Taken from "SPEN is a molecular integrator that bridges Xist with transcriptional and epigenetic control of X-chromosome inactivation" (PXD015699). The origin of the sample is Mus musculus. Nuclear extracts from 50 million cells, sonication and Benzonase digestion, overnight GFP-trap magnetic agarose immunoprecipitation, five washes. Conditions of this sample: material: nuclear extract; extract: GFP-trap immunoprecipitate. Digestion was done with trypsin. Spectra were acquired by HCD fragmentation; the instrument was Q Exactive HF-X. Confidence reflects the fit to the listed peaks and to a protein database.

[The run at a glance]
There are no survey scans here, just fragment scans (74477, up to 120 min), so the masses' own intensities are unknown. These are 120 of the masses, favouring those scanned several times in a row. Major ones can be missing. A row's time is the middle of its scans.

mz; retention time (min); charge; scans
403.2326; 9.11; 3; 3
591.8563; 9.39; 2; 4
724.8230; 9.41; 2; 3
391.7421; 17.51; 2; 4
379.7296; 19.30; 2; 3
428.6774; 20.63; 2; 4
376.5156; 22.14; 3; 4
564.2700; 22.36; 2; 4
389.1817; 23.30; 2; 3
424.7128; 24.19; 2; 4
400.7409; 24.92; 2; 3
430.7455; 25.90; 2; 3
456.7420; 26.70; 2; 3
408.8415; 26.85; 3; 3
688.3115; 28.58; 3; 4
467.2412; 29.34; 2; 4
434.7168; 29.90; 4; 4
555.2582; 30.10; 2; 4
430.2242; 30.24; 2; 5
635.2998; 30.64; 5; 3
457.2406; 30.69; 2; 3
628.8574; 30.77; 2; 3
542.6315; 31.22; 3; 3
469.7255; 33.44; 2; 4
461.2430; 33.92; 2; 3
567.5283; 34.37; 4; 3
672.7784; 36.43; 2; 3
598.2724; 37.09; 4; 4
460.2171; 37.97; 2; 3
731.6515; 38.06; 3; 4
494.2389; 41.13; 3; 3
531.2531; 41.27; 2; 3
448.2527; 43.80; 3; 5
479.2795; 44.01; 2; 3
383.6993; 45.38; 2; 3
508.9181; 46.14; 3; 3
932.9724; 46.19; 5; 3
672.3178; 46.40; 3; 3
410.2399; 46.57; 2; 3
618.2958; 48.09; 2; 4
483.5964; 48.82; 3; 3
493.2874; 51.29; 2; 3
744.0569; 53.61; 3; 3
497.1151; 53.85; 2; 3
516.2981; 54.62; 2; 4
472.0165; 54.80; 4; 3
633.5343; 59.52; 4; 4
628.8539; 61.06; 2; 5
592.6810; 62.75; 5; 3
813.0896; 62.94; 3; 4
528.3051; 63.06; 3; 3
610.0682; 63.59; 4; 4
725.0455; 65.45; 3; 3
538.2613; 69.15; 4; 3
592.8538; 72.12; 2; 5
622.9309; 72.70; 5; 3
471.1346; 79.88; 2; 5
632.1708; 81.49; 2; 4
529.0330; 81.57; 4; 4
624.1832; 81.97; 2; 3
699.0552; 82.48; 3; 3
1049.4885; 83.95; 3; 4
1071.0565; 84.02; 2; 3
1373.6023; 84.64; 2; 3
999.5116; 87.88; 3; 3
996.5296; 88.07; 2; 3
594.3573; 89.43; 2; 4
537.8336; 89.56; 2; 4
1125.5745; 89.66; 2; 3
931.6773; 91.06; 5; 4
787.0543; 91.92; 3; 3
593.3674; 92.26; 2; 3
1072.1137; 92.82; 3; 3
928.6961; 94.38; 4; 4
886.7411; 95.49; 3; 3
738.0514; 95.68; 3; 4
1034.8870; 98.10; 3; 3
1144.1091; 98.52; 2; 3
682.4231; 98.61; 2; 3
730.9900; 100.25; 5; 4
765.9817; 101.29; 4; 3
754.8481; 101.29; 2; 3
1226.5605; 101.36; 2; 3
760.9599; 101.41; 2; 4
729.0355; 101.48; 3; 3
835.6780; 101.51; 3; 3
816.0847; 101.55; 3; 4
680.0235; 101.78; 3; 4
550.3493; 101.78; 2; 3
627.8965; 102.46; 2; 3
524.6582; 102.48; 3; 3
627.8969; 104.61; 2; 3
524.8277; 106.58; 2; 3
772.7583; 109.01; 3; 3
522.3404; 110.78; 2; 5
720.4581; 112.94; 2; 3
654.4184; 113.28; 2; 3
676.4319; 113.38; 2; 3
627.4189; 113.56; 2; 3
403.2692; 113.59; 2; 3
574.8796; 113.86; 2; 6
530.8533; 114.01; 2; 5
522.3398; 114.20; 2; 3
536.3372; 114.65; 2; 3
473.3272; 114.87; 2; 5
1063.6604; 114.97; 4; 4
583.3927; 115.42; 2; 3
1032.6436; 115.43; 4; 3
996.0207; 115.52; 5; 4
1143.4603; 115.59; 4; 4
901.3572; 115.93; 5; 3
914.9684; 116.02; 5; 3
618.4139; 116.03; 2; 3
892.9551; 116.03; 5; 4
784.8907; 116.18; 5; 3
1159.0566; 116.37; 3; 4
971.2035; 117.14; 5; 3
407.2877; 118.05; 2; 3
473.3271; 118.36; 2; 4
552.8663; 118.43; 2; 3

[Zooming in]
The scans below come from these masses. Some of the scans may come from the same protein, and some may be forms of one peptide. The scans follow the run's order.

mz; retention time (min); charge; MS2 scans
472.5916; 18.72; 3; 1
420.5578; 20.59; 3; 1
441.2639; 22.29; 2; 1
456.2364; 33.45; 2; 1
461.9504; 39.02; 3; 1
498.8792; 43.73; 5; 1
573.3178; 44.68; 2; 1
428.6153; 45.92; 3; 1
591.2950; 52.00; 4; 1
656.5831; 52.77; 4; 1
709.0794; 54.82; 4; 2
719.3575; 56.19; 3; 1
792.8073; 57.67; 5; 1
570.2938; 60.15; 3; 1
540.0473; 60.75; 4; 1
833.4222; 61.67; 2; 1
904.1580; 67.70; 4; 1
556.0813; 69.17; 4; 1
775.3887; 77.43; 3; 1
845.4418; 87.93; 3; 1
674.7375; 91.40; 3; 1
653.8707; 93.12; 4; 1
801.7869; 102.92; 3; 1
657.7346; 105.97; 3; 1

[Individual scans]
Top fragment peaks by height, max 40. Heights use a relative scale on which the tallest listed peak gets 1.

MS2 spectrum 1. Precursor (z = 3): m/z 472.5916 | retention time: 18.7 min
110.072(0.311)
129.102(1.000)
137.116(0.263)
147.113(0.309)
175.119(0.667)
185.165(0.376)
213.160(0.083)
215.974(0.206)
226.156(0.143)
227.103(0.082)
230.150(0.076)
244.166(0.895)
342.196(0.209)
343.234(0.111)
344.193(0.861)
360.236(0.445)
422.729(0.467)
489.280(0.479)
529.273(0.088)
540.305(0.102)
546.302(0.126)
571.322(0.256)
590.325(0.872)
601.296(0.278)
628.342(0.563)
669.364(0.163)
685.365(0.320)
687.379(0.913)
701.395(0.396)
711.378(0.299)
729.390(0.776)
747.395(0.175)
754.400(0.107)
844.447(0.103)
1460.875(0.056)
What each peak is: 175.119 is y1 +R; 360.236 is y3 +GK; 489.280 is y4 +E; 590.325 is y5 +T; 687.379 is y6 +P; 344.193 is y6 2+; 213.160 is b2 +VI; 571.322 is b5 +RSD; 628.342 is b6 +G; 729.390 is b7 +T; 669.364 is y6-H2O; 711.378 is b7-H2O; 185.165 is a2; 701.395 is a7
Best hit: VIRSDGTPTEGKR
Confidence: high, 99%
Source protein: THO complex subunit 5 homolog (Thoc5, Q8BKT7)

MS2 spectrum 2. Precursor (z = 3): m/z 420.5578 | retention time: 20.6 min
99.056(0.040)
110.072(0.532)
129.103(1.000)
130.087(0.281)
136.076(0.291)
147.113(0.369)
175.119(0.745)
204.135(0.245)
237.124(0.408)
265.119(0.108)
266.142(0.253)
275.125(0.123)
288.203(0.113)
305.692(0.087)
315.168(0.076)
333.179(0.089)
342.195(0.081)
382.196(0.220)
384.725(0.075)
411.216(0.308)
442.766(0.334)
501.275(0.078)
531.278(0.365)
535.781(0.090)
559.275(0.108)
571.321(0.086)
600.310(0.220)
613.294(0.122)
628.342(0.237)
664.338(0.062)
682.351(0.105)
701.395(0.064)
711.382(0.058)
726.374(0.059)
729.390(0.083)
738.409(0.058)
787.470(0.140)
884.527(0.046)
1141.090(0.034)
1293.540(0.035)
Compared with scan 1, this peptide measures about 156.10 Da lighter. The peaks in common include scan 1's b5, b6 and b7. Moved by the same mass, divided by the ion's charge: scan 1's y3 to 204.135 (y2 here), y4 to 333.179 (y3 here), y6 to 531.278 (y5 here), y6 2+ to 266.142 (y5 2+ here).
What each peak is: 147.113 is y1 +K; 204.135 is y2 +G; 333.179 is y3 +E; 531.278 is y5 +PT; 266.142 is y5 2+; 571.321 is b5; 628.342 is b6 +G; 729.390 is b7 +T; 129.103 is y1-H2O; 130.087 is y1-NH3; 315.168 is y3-H2O; 711.382 is b7-H2O; 701.395 is a7
Best hit: VIRSDGTPTEGK
Confidence: high, 99%
Source protein: THO complex subunit 5 homolog (Thoc5, Q8BKT7)

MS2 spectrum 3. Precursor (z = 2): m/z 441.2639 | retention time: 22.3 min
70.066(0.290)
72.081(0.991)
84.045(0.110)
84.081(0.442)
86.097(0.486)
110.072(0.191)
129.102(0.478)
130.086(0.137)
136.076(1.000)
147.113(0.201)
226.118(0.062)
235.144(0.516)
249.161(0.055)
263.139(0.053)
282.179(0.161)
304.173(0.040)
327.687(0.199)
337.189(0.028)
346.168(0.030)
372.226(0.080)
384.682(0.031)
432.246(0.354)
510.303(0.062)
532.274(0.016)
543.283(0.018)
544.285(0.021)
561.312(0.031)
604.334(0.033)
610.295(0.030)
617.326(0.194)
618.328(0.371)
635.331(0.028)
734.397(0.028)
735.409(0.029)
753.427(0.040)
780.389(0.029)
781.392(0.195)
What each peak is: 147.113 is y1 +K; 372.226 is y3 +PQ; 753.427 is y8; 510.303 is b6; 735.409 is b8 +PQ; 129.102 is y1-H2O; 130.086 is y1-NH3; 226.118 is b3-NH3; 70.066 is immonium P; 84.045 is immonium Q-NH3; 84.081 is immonium K-NH3; 86.097 is immonium L/I
Best hit: KGGPGLPQK
Confidence: fairly high, 90%
Source protein: DNA topoisomerase 2-binding protein 1 (Topbp1, Q6ZQF0)

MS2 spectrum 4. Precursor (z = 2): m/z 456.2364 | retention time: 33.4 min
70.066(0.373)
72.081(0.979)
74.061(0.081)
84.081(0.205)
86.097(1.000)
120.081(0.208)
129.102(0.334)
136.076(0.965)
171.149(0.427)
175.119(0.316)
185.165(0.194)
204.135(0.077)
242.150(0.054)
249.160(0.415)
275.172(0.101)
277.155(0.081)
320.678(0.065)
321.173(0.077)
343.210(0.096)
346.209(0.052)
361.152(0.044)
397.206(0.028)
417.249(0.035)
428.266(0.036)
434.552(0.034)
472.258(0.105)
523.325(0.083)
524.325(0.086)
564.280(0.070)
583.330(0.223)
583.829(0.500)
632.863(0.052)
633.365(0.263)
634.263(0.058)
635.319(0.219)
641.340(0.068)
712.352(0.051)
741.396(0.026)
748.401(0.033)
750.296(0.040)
What each peak is: 204.135 is y2 +GK; 275.172 is y3 +A; 346.209 is y4 +A; 564.280 is y6 +SM; 635.319 is y7 +A; 748.401 is y8 +L; 277.155 is b2 +YL; 129.102 is y1-H2O; 249.160 is a2; 361.152 is internal-ASMA; 84.081 is immonium K-NH3; 86.097 is immonium L/I; 136.076 is immonium Y
Best hit: YLASMAAGK
Confidence: high, 99%
Source protein: DNA topoisomerase 2-binding protein 1 (Topbp1, Q6ZQF0)

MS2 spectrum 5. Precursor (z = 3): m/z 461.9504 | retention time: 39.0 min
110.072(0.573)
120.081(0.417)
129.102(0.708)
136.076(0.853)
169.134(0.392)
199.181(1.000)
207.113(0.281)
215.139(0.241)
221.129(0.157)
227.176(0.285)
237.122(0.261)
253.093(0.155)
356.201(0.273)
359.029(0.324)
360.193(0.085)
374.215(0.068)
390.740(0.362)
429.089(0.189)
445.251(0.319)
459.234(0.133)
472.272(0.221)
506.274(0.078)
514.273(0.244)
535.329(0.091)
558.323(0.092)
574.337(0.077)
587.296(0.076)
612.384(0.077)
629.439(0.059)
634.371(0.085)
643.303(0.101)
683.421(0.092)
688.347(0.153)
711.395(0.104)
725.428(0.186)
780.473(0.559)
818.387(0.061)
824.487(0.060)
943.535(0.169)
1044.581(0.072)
What each peak is: 612.384 is y5; 683.421 is y6 +A; 780.473 is y7 +P; 390.740 is y7 2+; 943.535 is y8 +Y; 472.272 is y8 2+; 1044.581 is y9 +T; 227.176 is b2 +LI; 129.102 is y1-H2O; 199.181 is a2; 215.139 is internal-IT; 506.274 is internal-PATVH; 634.371 is internal-PATVHK; 110.072 is immonium H; 136.076 is immonium Y
Best hit: LIITYPATVHKK
Confidence: high, 99%
Source protein: DNA-directed RNA polymerase I subunit RPA1 (Polr1a, O35134)

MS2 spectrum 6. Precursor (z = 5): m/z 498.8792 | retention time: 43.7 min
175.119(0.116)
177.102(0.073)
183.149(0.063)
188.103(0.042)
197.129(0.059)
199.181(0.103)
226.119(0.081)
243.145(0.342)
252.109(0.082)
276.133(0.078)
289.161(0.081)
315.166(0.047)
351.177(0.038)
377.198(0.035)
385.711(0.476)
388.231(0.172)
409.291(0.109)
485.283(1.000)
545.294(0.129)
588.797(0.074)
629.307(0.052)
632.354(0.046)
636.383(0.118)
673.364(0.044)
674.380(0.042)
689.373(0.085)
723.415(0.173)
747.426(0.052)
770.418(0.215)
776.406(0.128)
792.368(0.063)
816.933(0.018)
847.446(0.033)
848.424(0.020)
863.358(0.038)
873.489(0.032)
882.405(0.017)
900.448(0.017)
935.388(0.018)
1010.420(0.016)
What each peak is: 175.119 is y1 +R; 674.380 is y5; 588.797 is y10 2+; 252.109 is b2 +NH; 351.177 is b3 +V
Best hit: NHVGKPLLKVDLSSEQAEKLER
Confidence: fairly high, 90%
Source protein: Protein FAM98B (Fam98b, Q80VD1)

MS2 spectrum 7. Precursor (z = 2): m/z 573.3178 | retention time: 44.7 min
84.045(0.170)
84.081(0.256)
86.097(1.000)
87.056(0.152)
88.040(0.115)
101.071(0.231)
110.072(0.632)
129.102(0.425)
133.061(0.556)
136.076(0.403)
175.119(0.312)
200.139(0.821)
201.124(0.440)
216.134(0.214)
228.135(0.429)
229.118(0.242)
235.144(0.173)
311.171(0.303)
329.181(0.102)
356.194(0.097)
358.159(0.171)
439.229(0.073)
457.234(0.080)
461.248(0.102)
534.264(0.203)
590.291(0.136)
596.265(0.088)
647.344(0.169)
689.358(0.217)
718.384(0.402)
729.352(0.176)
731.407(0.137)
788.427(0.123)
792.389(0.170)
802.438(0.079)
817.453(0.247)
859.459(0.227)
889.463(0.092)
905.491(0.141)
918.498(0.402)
What each peak is: 175.119 is y1 +R; 534.264 is y5; 647.344 is y6 +L; 718.384 is y7 +A; 817.453 is y8 +V; 918.498 is y9 +T; 228.135 is b2 +NL; 329.181 is b3 +T; 311.171 is b3-H2O; 87.056 is a1; 200.139 is a2; 201.124 is internal-TV; 86.097 is immonium L/I
Best hit: NLTVALANSSR
Confidence: high, 99%
Source protein: DNA topoisomerase 2-binding protein 1 (Topbp1, Q6ZQF0)

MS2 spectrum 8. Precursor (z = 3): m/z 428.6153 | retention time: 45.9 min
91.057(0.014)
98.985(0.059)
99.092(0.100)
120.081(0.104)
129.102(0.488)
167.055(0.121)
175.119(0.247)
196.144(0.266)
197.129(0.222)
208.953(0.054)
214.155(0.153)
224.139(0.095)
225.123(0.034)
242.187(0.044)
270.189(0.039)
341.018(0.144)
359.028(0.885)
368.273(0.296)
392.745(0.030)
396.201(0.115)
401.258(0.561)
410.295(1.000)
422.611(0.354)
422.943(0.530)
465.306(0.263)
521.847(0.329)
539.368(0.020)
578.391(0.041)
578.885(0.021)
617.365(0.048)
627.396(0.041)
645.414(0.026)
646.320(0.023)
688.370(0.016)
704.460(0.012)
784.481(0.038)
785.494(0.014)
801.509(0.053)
What each peak is: 175.119 is y1 +R; 704.460 is y5; 801.509 is y6 +P; 401.258 is y6 2+; 465.306 is y7 2+ +K; 521.847 is y8 2+ +I; 578.391 is y9 2+ +I; 784.481 is y6-NH3; 392.745 is y6-NH3 2+; 224.139 is b2-H2O; 225.123 is b2-NH3; 214.155 is a2; 422.611 is prec-H2O 3+; 422.943 is prec-NH3 3+; 242.187 is internal-IK; 627.396 is internal-PFILR; 120.081 is immonium F
Best hit: QIIKPFILRR
Confidence: high, 99%
Source protein: SWI/SNF-related matrix-associated actin-dependent regulator of chromatin subfamily A containing DEAD/H box 1 (Smarcad1, Q04692)

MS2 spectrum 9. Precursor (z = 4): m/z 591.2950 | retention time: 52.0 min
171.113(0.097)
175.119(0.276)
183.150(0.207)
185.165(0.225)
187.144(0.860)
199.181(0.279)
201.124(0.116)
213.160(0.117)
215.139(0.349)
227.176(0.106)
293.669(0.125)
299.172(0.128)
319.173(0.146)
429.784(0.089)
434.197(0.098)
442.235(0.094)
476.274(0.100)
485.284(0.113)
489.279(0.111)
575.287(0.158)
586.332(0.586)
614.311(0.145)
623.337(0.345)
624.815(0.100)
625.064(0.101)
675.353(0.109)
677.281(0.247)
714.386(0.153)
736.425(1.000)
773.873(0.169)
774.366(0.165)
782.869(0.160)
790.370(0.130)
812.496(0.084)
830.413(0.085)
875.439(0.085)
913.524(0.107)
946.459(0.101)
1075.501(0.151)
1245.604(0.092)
What each peak is: 175.119 is y1 +R; 319.173 is y3 +GS; 434.197 is y4 +D; 677.281 is y6 +NE; 790.370 is y7 +I; 299.172 is b3 +QAV
Best hit: QAVINGPNVHPGASMVINEDGSR
Confidence: fairly high, 90%
Source protein: DNA-directed RNA polymerase I subunit RPA1 (Polr1a, O35134)

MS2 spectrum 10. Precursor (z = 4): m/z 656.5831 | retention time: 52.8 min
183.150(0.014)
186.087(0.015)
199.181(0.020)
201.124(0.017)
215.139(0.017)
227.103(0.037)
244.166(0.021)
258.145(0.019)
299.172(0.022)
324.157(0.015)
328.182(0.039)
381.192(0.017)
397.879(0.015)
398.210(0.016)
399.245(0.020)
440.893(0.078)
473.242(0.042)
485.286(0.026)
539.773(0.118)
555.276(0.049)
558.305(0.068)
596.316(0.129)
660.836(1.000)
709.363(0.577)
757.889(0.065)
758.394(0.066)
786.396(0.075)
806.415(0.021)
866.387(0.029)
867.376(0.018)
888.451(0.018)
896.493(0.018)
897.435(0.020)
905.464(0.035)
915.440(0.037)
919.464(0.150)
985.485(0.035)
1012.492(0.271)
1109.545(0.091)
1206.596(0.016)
What each peak is: 558.305 is y4; 328.182 is y5 2+ +P; 786.396 is y6 +M; 915.440 is y7 +E; 1012.492 is y8 +P; 1109.545 is y9 +P; 555.276 is y9 2+; 1206.596 is y10 +P; 539.773 is b10 2+; 596.316 is b11 2+ +I; 397.879 is b11 3+; 660.836 is b12 2+ +E; 440.893 is b12 3+; 709.363 is b13 2+ +P; 473.242 is b13 3+; 757.889 is b14 2+ +P; 806.415 is b15 2+ +P; 919.464 is b17 2+ +PE; 258.145 is y2-NH3; 897.435 is y7-H2O; 227.103 is internal-EP; 324.157 is internal-EPP; 381.192 is internal-PPW; 398.210 is b11 3+ 13C; 758.394 is b14 2+ 13C
Best hit: VPDRGGRPNEIEPPPPEMPPWQK
Confidence: fairly high, 90%
Source protein: Protein FAM98B (Fam98b, Q80VD1) (or a close relative)

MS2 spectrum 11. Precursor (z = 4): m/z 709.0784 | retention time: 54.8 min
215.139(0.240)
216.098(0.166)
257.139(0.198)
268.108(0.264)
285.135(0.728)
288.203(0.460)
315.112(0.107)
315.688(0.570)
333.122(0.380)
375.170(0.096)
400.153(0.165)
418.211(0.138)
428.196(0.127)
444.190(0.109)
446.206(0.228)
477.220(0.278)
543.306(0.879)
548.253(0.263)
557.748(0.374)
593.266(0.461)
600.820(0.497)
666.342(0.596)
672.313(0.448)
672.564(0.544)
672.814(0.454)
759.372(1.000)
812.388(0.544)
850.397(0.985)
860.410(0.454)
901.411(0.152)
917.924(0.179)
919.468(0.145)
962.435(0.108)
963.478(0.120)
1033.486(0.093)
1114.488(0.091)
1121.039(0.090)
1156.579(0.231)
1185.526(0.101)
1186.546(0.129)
What each peak is: 288.203 is y2 +LR; 315.688 is y5 2+ +GRE; 543.306 is y10 2+; 600.820 is y11 2+ +D; 666.342 is y12 2+ +M; 759.372 is y14 2+ +DA; 860.410 is y16 2+ +AM; 917.924 is y17 2+ +D; 850.397 is y23 3+; 672.313 is y24 4+ +H; 285.135 is b2 +FH; 1114.488 is b9; 557.748 is b9 2+; 1185.526 is b10 +A; 593.266 is b10 2+; 257.139 is a2; 672.564 is y24 4+ 13C; 672.814 is y24 4+ 13C2
Best hit: FHDKRDAEDAMDAMDGAVLDGRELR
Confidence: fairly high, 90%
Source protein: Serine/arginine-rich splicing factor 2 (Srsf2, Q62093)

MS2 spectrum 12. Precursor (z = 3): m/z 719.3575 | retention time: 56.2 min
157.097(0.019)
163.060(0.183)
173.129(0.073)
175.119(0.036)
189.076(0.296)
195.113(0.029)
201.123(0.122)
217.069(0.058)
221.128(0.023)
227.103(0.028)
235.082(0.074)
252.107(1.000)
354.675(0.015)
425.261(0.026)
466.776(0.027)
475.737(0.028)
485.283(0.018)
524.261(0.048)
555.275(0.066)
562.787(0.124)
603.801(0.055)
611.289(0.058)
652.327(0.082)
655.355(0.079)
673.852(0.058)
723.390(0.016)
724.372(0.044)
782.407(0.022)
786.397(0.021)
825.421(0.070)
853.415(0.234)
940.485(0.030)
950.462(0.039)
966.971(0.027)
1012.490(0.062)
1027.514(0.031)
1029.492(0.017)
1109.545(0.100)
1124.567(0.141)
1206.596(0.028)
Compared with scan 10, this peptide measures about 467.25 Da lighter. Recurring here: scan 10's y6, y8, y9, y9 2+ and y10. Moved by the same mass, divided by the ion's charge: scan 10's b13 2+ to 475.737 (b9 2+ here), b14 2+ to 524.261 (b10 2+ here).
What each peak is: 655.355 is y5; 786.397 is y6 +M; 1012.490 is y8 +PE; 1109.545 is y9 +P; 555.275 is y9 2+; 1206.596 is y10 +P; 603.801 is y10 2+; 652.327 is y11 2+ +P; 611.289 is b6; 724.372 is b7 +I; 853.415 is b8 +E; 950.462 is b9 +P; 475.737 is b9 2+; 524.261 is b10 2+ +P; 825.421 is a8
Best hit: GGRPNEIEPPPPEMPPWQK
Confidence: fairly high, 90%
Source protein: Protein FAM98B (Fam98b, Q80VD1) (or a close relative)
Another precursor seems to contribute: SLLPSSALEDHLR/2 at m/z 719.39, with 175.119 is y1; 201.123 is b2; 425.261 is y3; 940.485 is y8; 1027.514 is y9; 1124.567 is y10

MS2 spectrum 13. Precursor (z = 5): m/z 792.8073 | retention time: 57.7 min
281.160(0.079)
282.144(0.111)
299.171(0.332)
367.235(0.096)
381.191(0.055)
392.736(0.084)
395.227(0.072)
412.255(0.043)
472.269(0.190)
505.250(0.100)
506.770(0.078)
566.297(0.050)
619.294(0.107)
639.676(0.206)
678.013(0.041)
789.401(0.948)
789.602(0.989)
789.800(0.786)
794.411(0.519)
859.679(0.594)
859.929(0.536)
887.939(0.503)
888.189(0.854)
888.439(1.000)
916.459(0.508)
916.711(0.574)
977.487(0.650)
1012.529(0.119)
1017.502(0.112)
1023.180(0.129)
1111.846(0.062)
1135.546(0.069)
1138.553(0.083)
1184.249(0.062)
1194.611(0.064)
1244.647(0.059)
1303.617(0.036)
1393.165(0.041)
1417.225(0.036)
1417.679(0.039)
What each peak is: 472.269 is y9 2+; 1244.647 is y12 +SVD; 639.676 is y19 3+; 678.013 is y20 3+ +D; 1194.611 is y23 2+ +INE; 1417.225 is y28 2+; 977.487 is y29 3+ +P; 1023.180 is y30 3+ +H; 299.171 is b3 +QAV; 412.255 is b4 +I; 794.411 is b8; 281.160 is b3-H2O; 282.144 is b3-NH3; 395.227 is b4-NH3; 566.297 is b6-NH3; 1012.529 is b10-H2O; 506.770 is b10-H2O 2+; 1393.165 is b28-H2O 2+; 789.401 is prec-NH3 5+; 789.602 is prec-NH3 5+ 13C; 789.800 is prec-NH3 5+ 13C2
Best hit: QAVINGPNVHPGASMVINEDGSRTALSSVDAAQREAVAK
Confidence: fairly high, 90%
Source protein: DNA-directed RNA polymerase I subunit RPA1 (Polr1a, O35134)

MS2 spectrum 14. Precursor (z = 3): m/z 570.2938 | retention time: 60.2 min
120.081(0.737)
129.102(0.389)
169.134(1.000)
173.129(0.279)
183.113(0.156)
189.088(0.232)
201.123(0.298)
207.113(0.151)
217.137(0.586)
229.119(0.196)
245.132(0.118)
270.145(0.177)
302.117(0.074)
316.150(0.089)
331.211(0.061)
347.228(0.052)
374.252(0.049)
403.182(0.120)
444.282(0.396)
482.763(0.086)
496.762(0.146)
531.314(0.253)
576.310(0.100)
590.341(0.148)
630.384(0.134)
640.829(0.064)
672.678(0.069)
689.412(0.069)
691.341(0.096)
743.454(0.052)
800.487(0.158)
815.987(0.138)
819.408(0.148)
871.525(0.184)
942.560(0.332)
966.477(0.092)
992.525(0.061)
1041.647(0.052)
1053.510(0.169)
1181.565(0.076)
What each peak is: 374.252 is y3 +RAK; 576.310 is y5 +SD; 819.408 is y7 +GW; 966.477 is y8 +F; 1053.510 is y9 +S; 1181.565 is y10 +Q; 640.829 is y11 2+ +V; 691.341 is y12 2+ +T; 229.119 is b2 +LD; 129.102 is y1-H2O; 201.123 is a2; 316.150 is internal-DVT; 120.081 is immonium F
Best hit: LDVTVQSFGWSDRAK
Confidence: high, 99%
Source protein: Protein FAM98B (Fam98b, Q80VD1) (or a close relative)

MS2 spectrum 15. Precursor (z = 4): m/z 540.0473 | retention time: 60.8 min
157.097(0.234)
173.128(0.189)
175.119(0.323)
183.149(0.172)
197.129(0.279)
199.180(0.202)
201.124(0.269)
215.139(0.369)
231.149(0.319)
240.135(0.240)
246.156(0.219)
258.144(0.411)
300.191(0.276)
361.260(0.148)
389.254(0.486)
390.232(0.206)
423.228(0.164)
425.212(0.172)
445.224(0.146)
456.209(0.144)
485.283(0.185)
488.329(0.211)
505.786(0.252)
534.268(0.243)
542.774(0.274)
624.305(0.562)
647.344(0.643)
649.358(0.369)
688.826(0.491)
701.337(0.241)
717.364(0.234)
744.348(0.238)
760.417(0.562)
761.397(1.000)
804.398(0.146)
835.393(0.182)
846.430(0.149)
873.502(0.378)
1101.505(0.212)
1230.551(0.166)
What each peak is: 390.232 is y4; 760.417 is y8; 873.502 is y9 +L; 505.786 is y10 2+ +H; 649.358 is y13 2+ +SVT; 534.268 is b4; 647.344 is b5 +L; 761.397 is b6 +N; 425.212 is internal-SVTH
Best hit: VYRDLNVSVTHLIAGEVGSK
Confidence: fairly high, 90%
Source protein: DNA topoisomerase 2-binding protein 1 (Topbp1, Q6ZQF0)

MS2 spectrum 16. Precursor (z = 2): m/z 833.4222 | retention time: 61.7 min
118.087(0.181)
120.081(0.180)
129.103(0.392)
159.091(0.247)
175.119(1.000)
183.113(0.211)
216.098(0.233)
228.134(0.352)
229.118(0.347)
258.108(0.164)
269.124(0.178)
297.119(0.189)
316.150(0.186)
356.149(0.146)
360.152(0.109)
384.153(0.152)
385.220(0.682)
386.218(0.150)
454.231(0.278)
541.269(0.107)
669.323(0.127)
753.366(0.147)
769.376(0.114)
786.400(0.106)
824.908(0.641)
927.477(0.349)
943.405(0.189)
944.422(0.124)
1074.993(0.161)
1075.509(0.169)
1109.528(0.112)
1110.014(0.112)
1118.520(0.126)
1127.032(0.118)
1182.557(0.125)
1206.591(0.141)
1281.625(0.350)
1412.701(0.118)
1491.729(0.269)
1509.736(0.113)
What each peak is: 175.119 is y1 +R; 1182.557 is y10; 1281.625 is y11 +V; 1509.736 is y13 +LD; 385.220 is b3 +RLD; 1491.729 is b13; 360.152 is y3-NH3; 824.908 is prec-NH3 2+; 216.098 is internal-QS; 228.134 is internal-VQ; 229.118 is internal-LD; 316.150 is internal-DVT; 120.081 is immonium F; 159.091 is immonium W
Best hit: RLDVTVQSFGWSDR
Confidence: fairly high, 90%
Source protein: Protein FAM98B (Fam98b, Q80VD1) (or a close relative)

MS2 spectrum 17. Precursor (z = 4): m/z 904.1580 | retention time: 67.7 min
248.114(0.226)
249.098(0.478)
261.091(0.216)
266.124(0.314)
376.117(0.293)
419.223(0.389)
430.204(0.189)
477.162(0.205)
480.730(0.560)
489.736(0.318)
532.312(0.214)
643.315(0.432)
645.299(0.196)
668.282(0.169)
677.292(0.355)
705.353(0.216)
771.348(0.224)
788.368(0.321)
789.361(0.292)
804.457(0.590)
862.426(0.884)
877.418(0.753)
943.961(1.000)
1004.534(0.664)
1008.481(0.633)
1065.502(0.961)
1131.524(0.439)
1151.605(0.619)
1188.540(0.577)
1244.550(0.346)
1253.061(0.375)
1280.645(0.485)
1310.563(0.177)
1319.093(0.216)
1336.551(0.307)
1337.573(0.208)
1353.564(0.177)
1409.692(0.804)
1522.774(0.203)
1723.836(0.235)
What each peak is: 419.223 is y4; 532.312 is y5 +I; 804.457 is y8 +GSK; 1004.534 is y10 +AE; 1151.605 is y11 +F; 1280.645 is y12 +E; 1409.692 is y13 +E; 705.353 is y13 2+; 1522.774 is y14 +I; 1723.836 is y16 +SN; 862.426 is y16 2+; 943.961 is y17 2+ +Y; 1008.481 is y18 2+ +E; 1065.502 is y19 2+ +N; 1188.540 is y21 2+ +DM; 1253.061 is y22 2+ +E; 266.124 is b2 +QH; 877.418 is b9; 489.736 is b10 2+ +T; 1353.564 is b13 +MED; 677.292 is b13 2+; 1244.550 is y22-NH3 2+; 248.114 is b2-H2O; 249.098 is b2-NH3; 645.299 is b6-NH3; 788.368 is b8-H2O; 789.361 is b8-NH3; 430.204 is b9-H2O 2+; 480.730 is b10-H2O 2+; 1336.551 is b13-NH3; 668.282 is b13-H2O 2+; 261.091 is internal-ME; 376.117 is internal-MED; 477.162 is internal-TMED
Best hit: QHPLADGSATMEDMNEYSNIEEFAEGSKINASK
Confidence: high, 99%
Source protein: Heterogeneous nuclear ribonucleoprotein D-like (Hnrnpdl, D3YTQ3)

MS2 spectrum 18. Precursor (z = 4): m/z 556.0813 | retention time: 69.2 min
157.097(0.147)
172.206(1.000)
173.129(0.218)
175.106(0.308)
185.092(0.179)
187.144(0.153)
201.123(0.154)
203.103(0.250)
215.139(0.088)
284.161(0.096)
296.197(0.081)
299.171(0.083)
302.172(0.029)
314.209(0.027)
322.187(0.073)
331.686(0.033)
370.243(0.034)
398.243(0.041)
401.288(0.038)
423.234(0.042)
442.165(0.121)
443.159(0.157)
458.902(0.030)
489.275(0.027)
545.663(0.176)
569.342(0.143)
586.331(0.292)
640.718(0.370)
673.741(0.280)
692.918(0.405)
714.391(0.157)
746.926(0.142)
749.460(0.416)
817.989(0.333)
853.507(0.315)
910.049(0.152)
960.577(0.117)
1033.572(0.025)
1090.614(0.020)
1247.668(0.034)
What each peak is: 401.288 is y3 +IIR; 692.918 is y12 2+; 749.460 is y13 2+ +L; 817.989 is y14 2+ +H; 545.663 is y14 3+; 853.507 is y15 2+ +A; 569.342 is y15 3+; 910.049 is y16 2+ +L; 960.577 is y17 2+ +T; 640.718 is y17 3+; 673.741 is y18 3+ +V; 203.103 is b2 +TT; 302.172 is b3 +V; 185.092 is b2-H2O; 284.161 is b3-H2O; 175.106 is a2; 173.129 is internal-TV-CO; 187.144 is internal-TL-CO; 201.123 is internal-TV; 215.139 is internal-TL; 296.197 is internal-VTL-H2O; 314.209 is internal-VTL; 322.187 is internal-LAH; 423.234 is internal-TLAH
Best hit: TTVTLAHLLAAREDLSKIIR
Confidence: fairly high, 90%
Source protein: Protein FAM98B (Fam98b, Q80VD1)

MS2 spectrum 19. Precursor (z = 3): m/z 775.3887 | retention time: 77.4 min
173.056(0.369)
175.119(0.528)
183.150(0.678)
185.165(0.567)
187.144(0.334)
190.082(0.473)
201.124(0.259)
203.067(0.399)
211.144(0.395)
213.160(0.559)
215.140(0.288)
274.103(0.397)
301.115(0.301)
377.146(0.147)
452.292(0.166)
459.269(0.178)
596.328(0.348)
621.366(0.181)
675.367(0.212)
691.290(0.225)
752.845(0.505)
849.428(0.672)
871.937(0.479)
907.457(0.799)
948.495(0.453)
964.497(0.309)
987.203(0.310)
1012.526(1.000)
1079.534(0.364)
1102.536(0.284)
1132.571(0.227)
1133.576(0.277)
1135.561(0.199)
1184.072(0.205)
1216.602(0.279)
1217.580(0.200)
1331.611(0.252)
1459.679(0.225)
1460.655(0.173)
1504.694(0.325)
What each peak is: 175.119 is y1 +R; 849.428 is y8; 948.495 is y9 +V; 1079.534 is y10 +M; 1216.602 is y11 +H; 1331.611 is y12 +D; 1459.679 is y13 +Q; 871.937 is y16 2+ +GLI; 907.457 is y17 2+ +A; 1012.526 is y19 2+ +PL; 173.056 is b2 +DG; 301.115 is b3 +Q
Best hit: DGQPLAGLIQDHMVSGANMTIR
Confidence: high, 99%
Source protein: DNA-directed RNA polymerase I subunit RPA1 (Polr1a, O35134)

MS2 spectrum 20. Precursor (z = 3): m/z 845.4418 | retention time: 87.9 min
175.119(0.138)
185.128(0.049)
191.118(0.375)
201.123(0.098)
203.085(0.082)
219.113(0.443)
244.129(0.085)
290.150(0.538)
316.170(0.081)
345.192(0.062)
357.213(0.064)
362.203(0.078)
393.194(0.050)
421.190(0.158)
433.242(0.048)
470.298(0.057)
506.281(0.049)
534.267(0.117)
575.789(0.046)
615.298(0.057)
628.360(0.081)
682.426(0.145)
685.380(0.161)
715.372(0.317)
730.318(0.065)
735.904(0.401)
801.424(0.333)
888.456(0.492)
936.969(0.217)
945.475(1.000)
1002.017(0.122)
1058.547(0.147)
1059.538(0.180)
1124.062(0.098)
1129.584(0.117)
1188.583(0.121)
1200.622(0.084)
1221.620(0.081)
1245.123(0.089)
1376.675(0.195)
What each peak is: 362.203 is y3 +SQK; 433.242 is y4 +A; 715.372 is y7 +PNA; 1058.547 is y10 +LET; 1129.584 is y11 +A; 1200.622 is y12 +A; 575.789 is b10 2+; 1221.620 is b11 +A; 244.129 is y5-NH3 2+
Best hit: LFKPSFDVTDALAALETPNAASQK
Confidence: fairly high, 90%
Source protein: DNA topoisomerase 2-binding protein 1 (Topbp1, Q6ZQF0)
Another precursor seems to contribute: AFAMIIDKLEEDINSSMTNSTAASRPPVTLR/4 at m/z 845.43, with 175.119 is y1; 219.113 is b2; 290.150 is b3; 421.190 is b4; 682.426 is y6; 1376.675 is b12

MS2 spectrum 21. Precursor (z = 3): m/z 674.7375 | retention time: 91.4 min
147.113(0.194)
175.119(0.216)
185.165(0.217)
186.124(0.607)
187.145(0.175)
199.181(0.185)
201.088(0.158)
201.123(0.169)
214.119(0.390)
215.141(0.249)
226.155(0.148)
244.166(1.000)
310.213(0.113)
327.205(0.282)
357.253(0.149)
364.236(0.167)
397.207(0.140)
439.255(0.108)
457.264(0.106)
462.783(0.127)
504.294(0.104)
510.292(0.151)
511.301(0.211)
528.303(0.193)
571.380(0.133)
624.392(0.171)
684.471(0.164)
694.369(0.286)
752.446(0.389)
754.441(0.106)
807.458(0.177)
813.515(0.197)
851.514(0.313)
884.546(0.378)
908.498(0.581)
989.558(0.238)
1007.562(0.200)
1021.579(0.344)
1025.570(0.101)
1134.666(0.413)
What each peak is: 147.113 is y1 +K; 244.166 is y2 +P; 357.253 is y3 +I; 571.380 is y5 +TL; 684.471 is y6 +L; 813.515 is y7 +E; 884.546 is y8 +A; 364.236 is b3 +ILH; 511.301 is b4 +F; 624.392 is b5 +L; 752.446 is b6 +Q; 851.514 is b7 +V; 1025.570 is b9 +SS; 226.155 is y2-H2O; 1007.562 is b9-H2O; 504.294 is b9-H2O 2+; 199.181 is a2; 187.145 is internal-LT-CO; 201.088 is internal-AE; 201.123 is internal-SI; 215.141 is internal-LT; 457.264 is internal-ELTL
Best hit: ILHFLQVSSIAELTLIPK
Confidence: high, 99%
Source protein: SWI/SNF-related matrix-associated actin-dependent regulator of chromatin subfamily A containing DEAD/H box 1 (Smarcad1, Q04692)

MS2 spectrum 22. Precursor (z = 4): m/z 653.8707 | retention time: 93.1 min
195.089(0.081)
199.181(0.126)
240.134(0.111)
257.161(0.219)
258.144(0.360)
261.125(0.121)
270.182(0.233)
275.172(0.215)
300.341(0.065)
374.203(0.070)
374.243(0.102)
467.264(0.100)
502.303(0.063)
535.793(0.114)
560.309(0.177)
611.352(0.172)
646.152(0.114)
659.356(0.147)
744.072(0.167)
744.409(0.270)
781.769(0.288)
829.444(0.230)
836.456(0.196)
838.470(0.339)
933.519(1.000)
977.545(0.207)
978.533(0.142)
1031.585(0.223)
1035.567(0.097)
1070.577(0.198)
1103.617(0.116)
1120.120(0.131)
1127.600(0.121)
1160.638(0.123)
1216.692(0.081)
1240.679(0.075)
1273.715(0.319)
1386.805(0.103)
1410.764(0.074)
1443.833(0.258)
What each peak is: 275.172 is y2 +QK; 374.243 is y3 +V; 836.456 is y6 +YLW; 933.519 is y7 +P; 467.264 is y7 2+; 1070.577 is y8 +H; 535.793 is y8 2+; 1127.600 is y9 +G; 1240.679 is y10 +L; 744.072 is y18 3+; 781.769 is y19 3+ +L; 838.470 is y21 3+ +GI; 270.182 is b3 +VGI; 1031.585 is b9; 1120.120 is b19 2+; 257.161 is y2-H2O; 258.144 is y2-NH3; 1160.638 is b20-H2O 2+; 195.089 is internal-GH; 261.125 is internal-PY; 659.356 is internal-PYLWV; 744.409 is y18 3+ 13C
Best hit: VGILTLRDYVLELGHPYLWVQK
Confidence: high, 99%
Source protein: THO complex subunit 5 homolog (Thoc5, Q8BKT7)

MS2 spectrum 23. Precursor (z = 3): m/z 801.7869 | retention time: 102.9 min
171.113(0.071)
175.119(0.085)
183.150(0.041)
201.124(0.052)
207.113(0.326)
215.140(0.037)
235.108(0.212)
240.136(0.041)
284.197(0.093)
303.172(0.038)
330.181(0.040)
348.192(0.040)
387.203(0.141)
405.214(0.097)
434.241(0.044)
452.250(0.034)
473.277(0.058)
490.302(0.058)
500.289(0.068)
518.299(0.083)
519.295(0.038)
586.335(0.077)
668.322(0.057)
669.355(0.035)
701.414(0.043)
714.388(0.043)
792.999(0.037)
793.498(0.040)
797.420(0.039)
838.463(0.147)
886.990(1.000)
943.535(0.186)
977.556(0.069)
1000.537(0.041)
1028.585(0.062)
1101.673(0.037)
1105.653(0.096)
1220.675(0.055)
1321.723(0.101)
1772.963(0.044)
What each peak is: 175.119 is y1 +R; 701.414 is y5; 977.556 is y7 +LY; 1105.653 is y8 +K; 1220.675 is y9 +D; 1321.723 is y10 +T; 838.463 is y14 2+; 1772.963 is y15 +P; 886.990 is y15 2+; 943.535 is y16 2+ +L; 1028.585 is y18 2+ +GL; 235.108 is b2 +SF; 348.192 is b3 +L; 405.214 is b4 +G; 518.299 is b5 +L; 330.181 is b3-H2O; 387.203 is b4-H2O; 500.289 is b5-H2O; 207.113 is a2; 490.302 is a5; 171.113 is internal-LG; 201.124 is internal-SL; 215.140 is internal-LT; 284.197 is internal-LGL; 452.250 is internal-PGPSL; 519.295 is internal-KLYN
Best hit: SFLGLLPGPSLTDKLYNIWIR
Confidence: high, 99%
Source protein: DNA-directed RNA polymerase I subunit RPA1 (Polr1a, O35134)

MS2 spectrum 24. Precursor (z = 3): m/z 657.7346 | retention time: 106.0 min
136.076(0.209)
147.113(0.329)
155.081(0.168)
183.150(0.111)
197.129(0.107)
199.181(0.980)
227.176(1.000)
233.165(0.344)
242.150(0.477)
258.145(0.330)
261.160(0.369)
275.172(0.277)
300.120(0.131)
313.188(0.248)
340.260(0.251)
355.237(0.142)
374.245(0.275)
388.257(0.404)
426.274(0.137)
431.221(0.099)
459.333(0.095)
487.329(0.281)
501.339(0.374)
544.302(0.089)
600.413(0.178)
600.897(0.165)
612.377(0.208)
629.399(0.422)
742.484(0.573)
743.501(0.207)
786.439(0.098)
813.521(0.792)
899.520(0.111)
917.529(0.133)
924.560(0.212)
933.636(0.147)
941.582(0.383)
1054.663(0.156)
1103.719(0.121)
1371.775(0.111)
What each peak is: 147.113 is y1 +K; 275.172 is y2 +Q; 388.257 is y3 +L; 501.339 is y4 +I; 629.399 is y5 +Q; 742.484 is y6 +L; 813.521 is y7 +A; 941.582 is y8 +Q; 1054.663 is y9 +L; 1371.775 is y12 +STE; 227.176 is b2 +LL; 340.260 is b3 +L; 487.329 is b4 +F; 600.413 is b5 +L; 917.529 is b8 +STE; 258.145 is y2-NH3; 612.377 is y5-NH3; 924.560 is y8-NH3; 899.520 is b8-H2O; 199.181 is a2; 459.333 is a4; 233.165 is internal-LF-CO; 242.150 is internal-LQ; 261.160 is internal-LF; 313.188 is internal-LQA; 355.237 is internal-LQI; 374.245 is internal-LLF; 426.274 is internal-LQAL
Best hit: LLLFLSTELQALQILQK
Confidence: high, 99%
Source protein: Protein FAM98B (Fam98b, Q80VD1)

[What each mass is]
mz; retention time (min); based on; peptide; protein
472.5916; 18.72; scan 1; VIRSDGTPTEGKR; Thoc5
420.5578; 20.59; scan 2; VIRSDGTPTEGK; Thoc5
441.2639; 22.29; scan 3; KGGPGLPQK; Topbp1
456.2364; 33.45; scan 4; YLASMAAGK; Topbp1
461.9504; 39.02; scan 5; LIITYPATVHKK; Polr1a
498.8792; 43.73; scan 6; NHVGKPLLKVDLSSEQAEKLER; Fam98b
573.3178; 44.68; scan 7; NLTVALANSSR; Topbp1
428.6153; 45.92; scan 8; QIIKPFILRR; Smarcad1
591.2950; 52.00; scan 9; QAVINGPNVHPGASMVINEDGSR; Polr1a
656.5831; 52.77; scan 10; VPDRGGRPNEIEPPPPEMPPWQK; Fam98b (or a close relative)
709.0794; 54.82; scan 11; FHDKRDAEDAMDAMDGAVLDGRELR; Srsf2
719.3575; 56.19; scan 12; GGRPNEIEPPPPEMPPWQK; Fam98b (or a close relative)
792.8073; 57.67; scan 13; QAVINGPNVHPGASMVINEDGSRTALSSVDAAQREAVAK; Polr1a
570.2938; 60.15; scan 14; LDVTVQSFGWSDRAK; Fam98b (or a close relative)
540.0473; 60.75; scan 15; VYRDLNVSVTHLIAGEVGSK; Topbp1
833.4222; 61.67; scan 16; RLDVTVQSFGWSDR; Fam98b (or a close relative)
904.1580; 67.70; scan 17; QHPLADGSATMEDMNEYSNIEEFAEGSKINASK; Hnrnpdl
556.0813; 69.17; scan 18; TTVTLAHLLAAREDLSKIIR; Fam98b
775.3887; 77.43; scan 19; DGQPLAGLIQDHMVSGANMTIR; Polr1a
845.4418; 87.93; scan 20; LFKPSFDVTDALAALETPNAASQK; Topbp1
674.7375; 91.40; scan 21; ILHFLQVSSIAELTLIPK; Smarcad1
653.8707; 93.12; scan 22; VGILTLRDYVLELGHPYLWVQK; Thoc5
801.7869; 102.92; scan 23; SFLGLLPGPSLTDKLYNIWIR; Polr1a
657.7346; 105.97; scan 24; LLLFLSTELQALQILQK; Fam98b

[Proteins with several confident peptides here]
- Scans 1, 2 and 22: 3 peptides of THO complex subunit 5 homolog (Thoc5, Q8BKT7). These scans cover residues 13-25 and 425-446 of its 683 residues.
- Scans 3, 4, 7, 15 and 20: 5 peptides of DNA topoisomerase 2-binding protein 1 (Topbp1, Q6ZQF0). These scans cover residues 135-154, 835-858, 872-882, 1314-1322 and 1492-1500 of its 1515 residues.
- Scans 5, 9, 13, 19 and 23: 5 peptides of DNA-directed RNA polymerase I subunit RPA1 (Polr1a, O35134). These scans cover residues 223-234, 380-400, 489-527 and 630-651 of its 1717 residues.
- Scans 6, 10, 12, 14, 16, 18 and 24: 7 peptides of Protein FAM98B (Fam98b, Q80VD1). These scans cover residues 116-132, 188-209, 228-243, 264-283 and 305-327 of its 429 residues. 4 of the peptides could also come from a close relative.
- Scans 8 and 21: 2 peptides of SWI/SNF-related matrix-associated actin-dependent regulator of chromatin subfamily A containing DEAD/H box 1 (Smarcad1, Q04692). These scans cover residues 384-401 and 708-717 of its 1021 residues.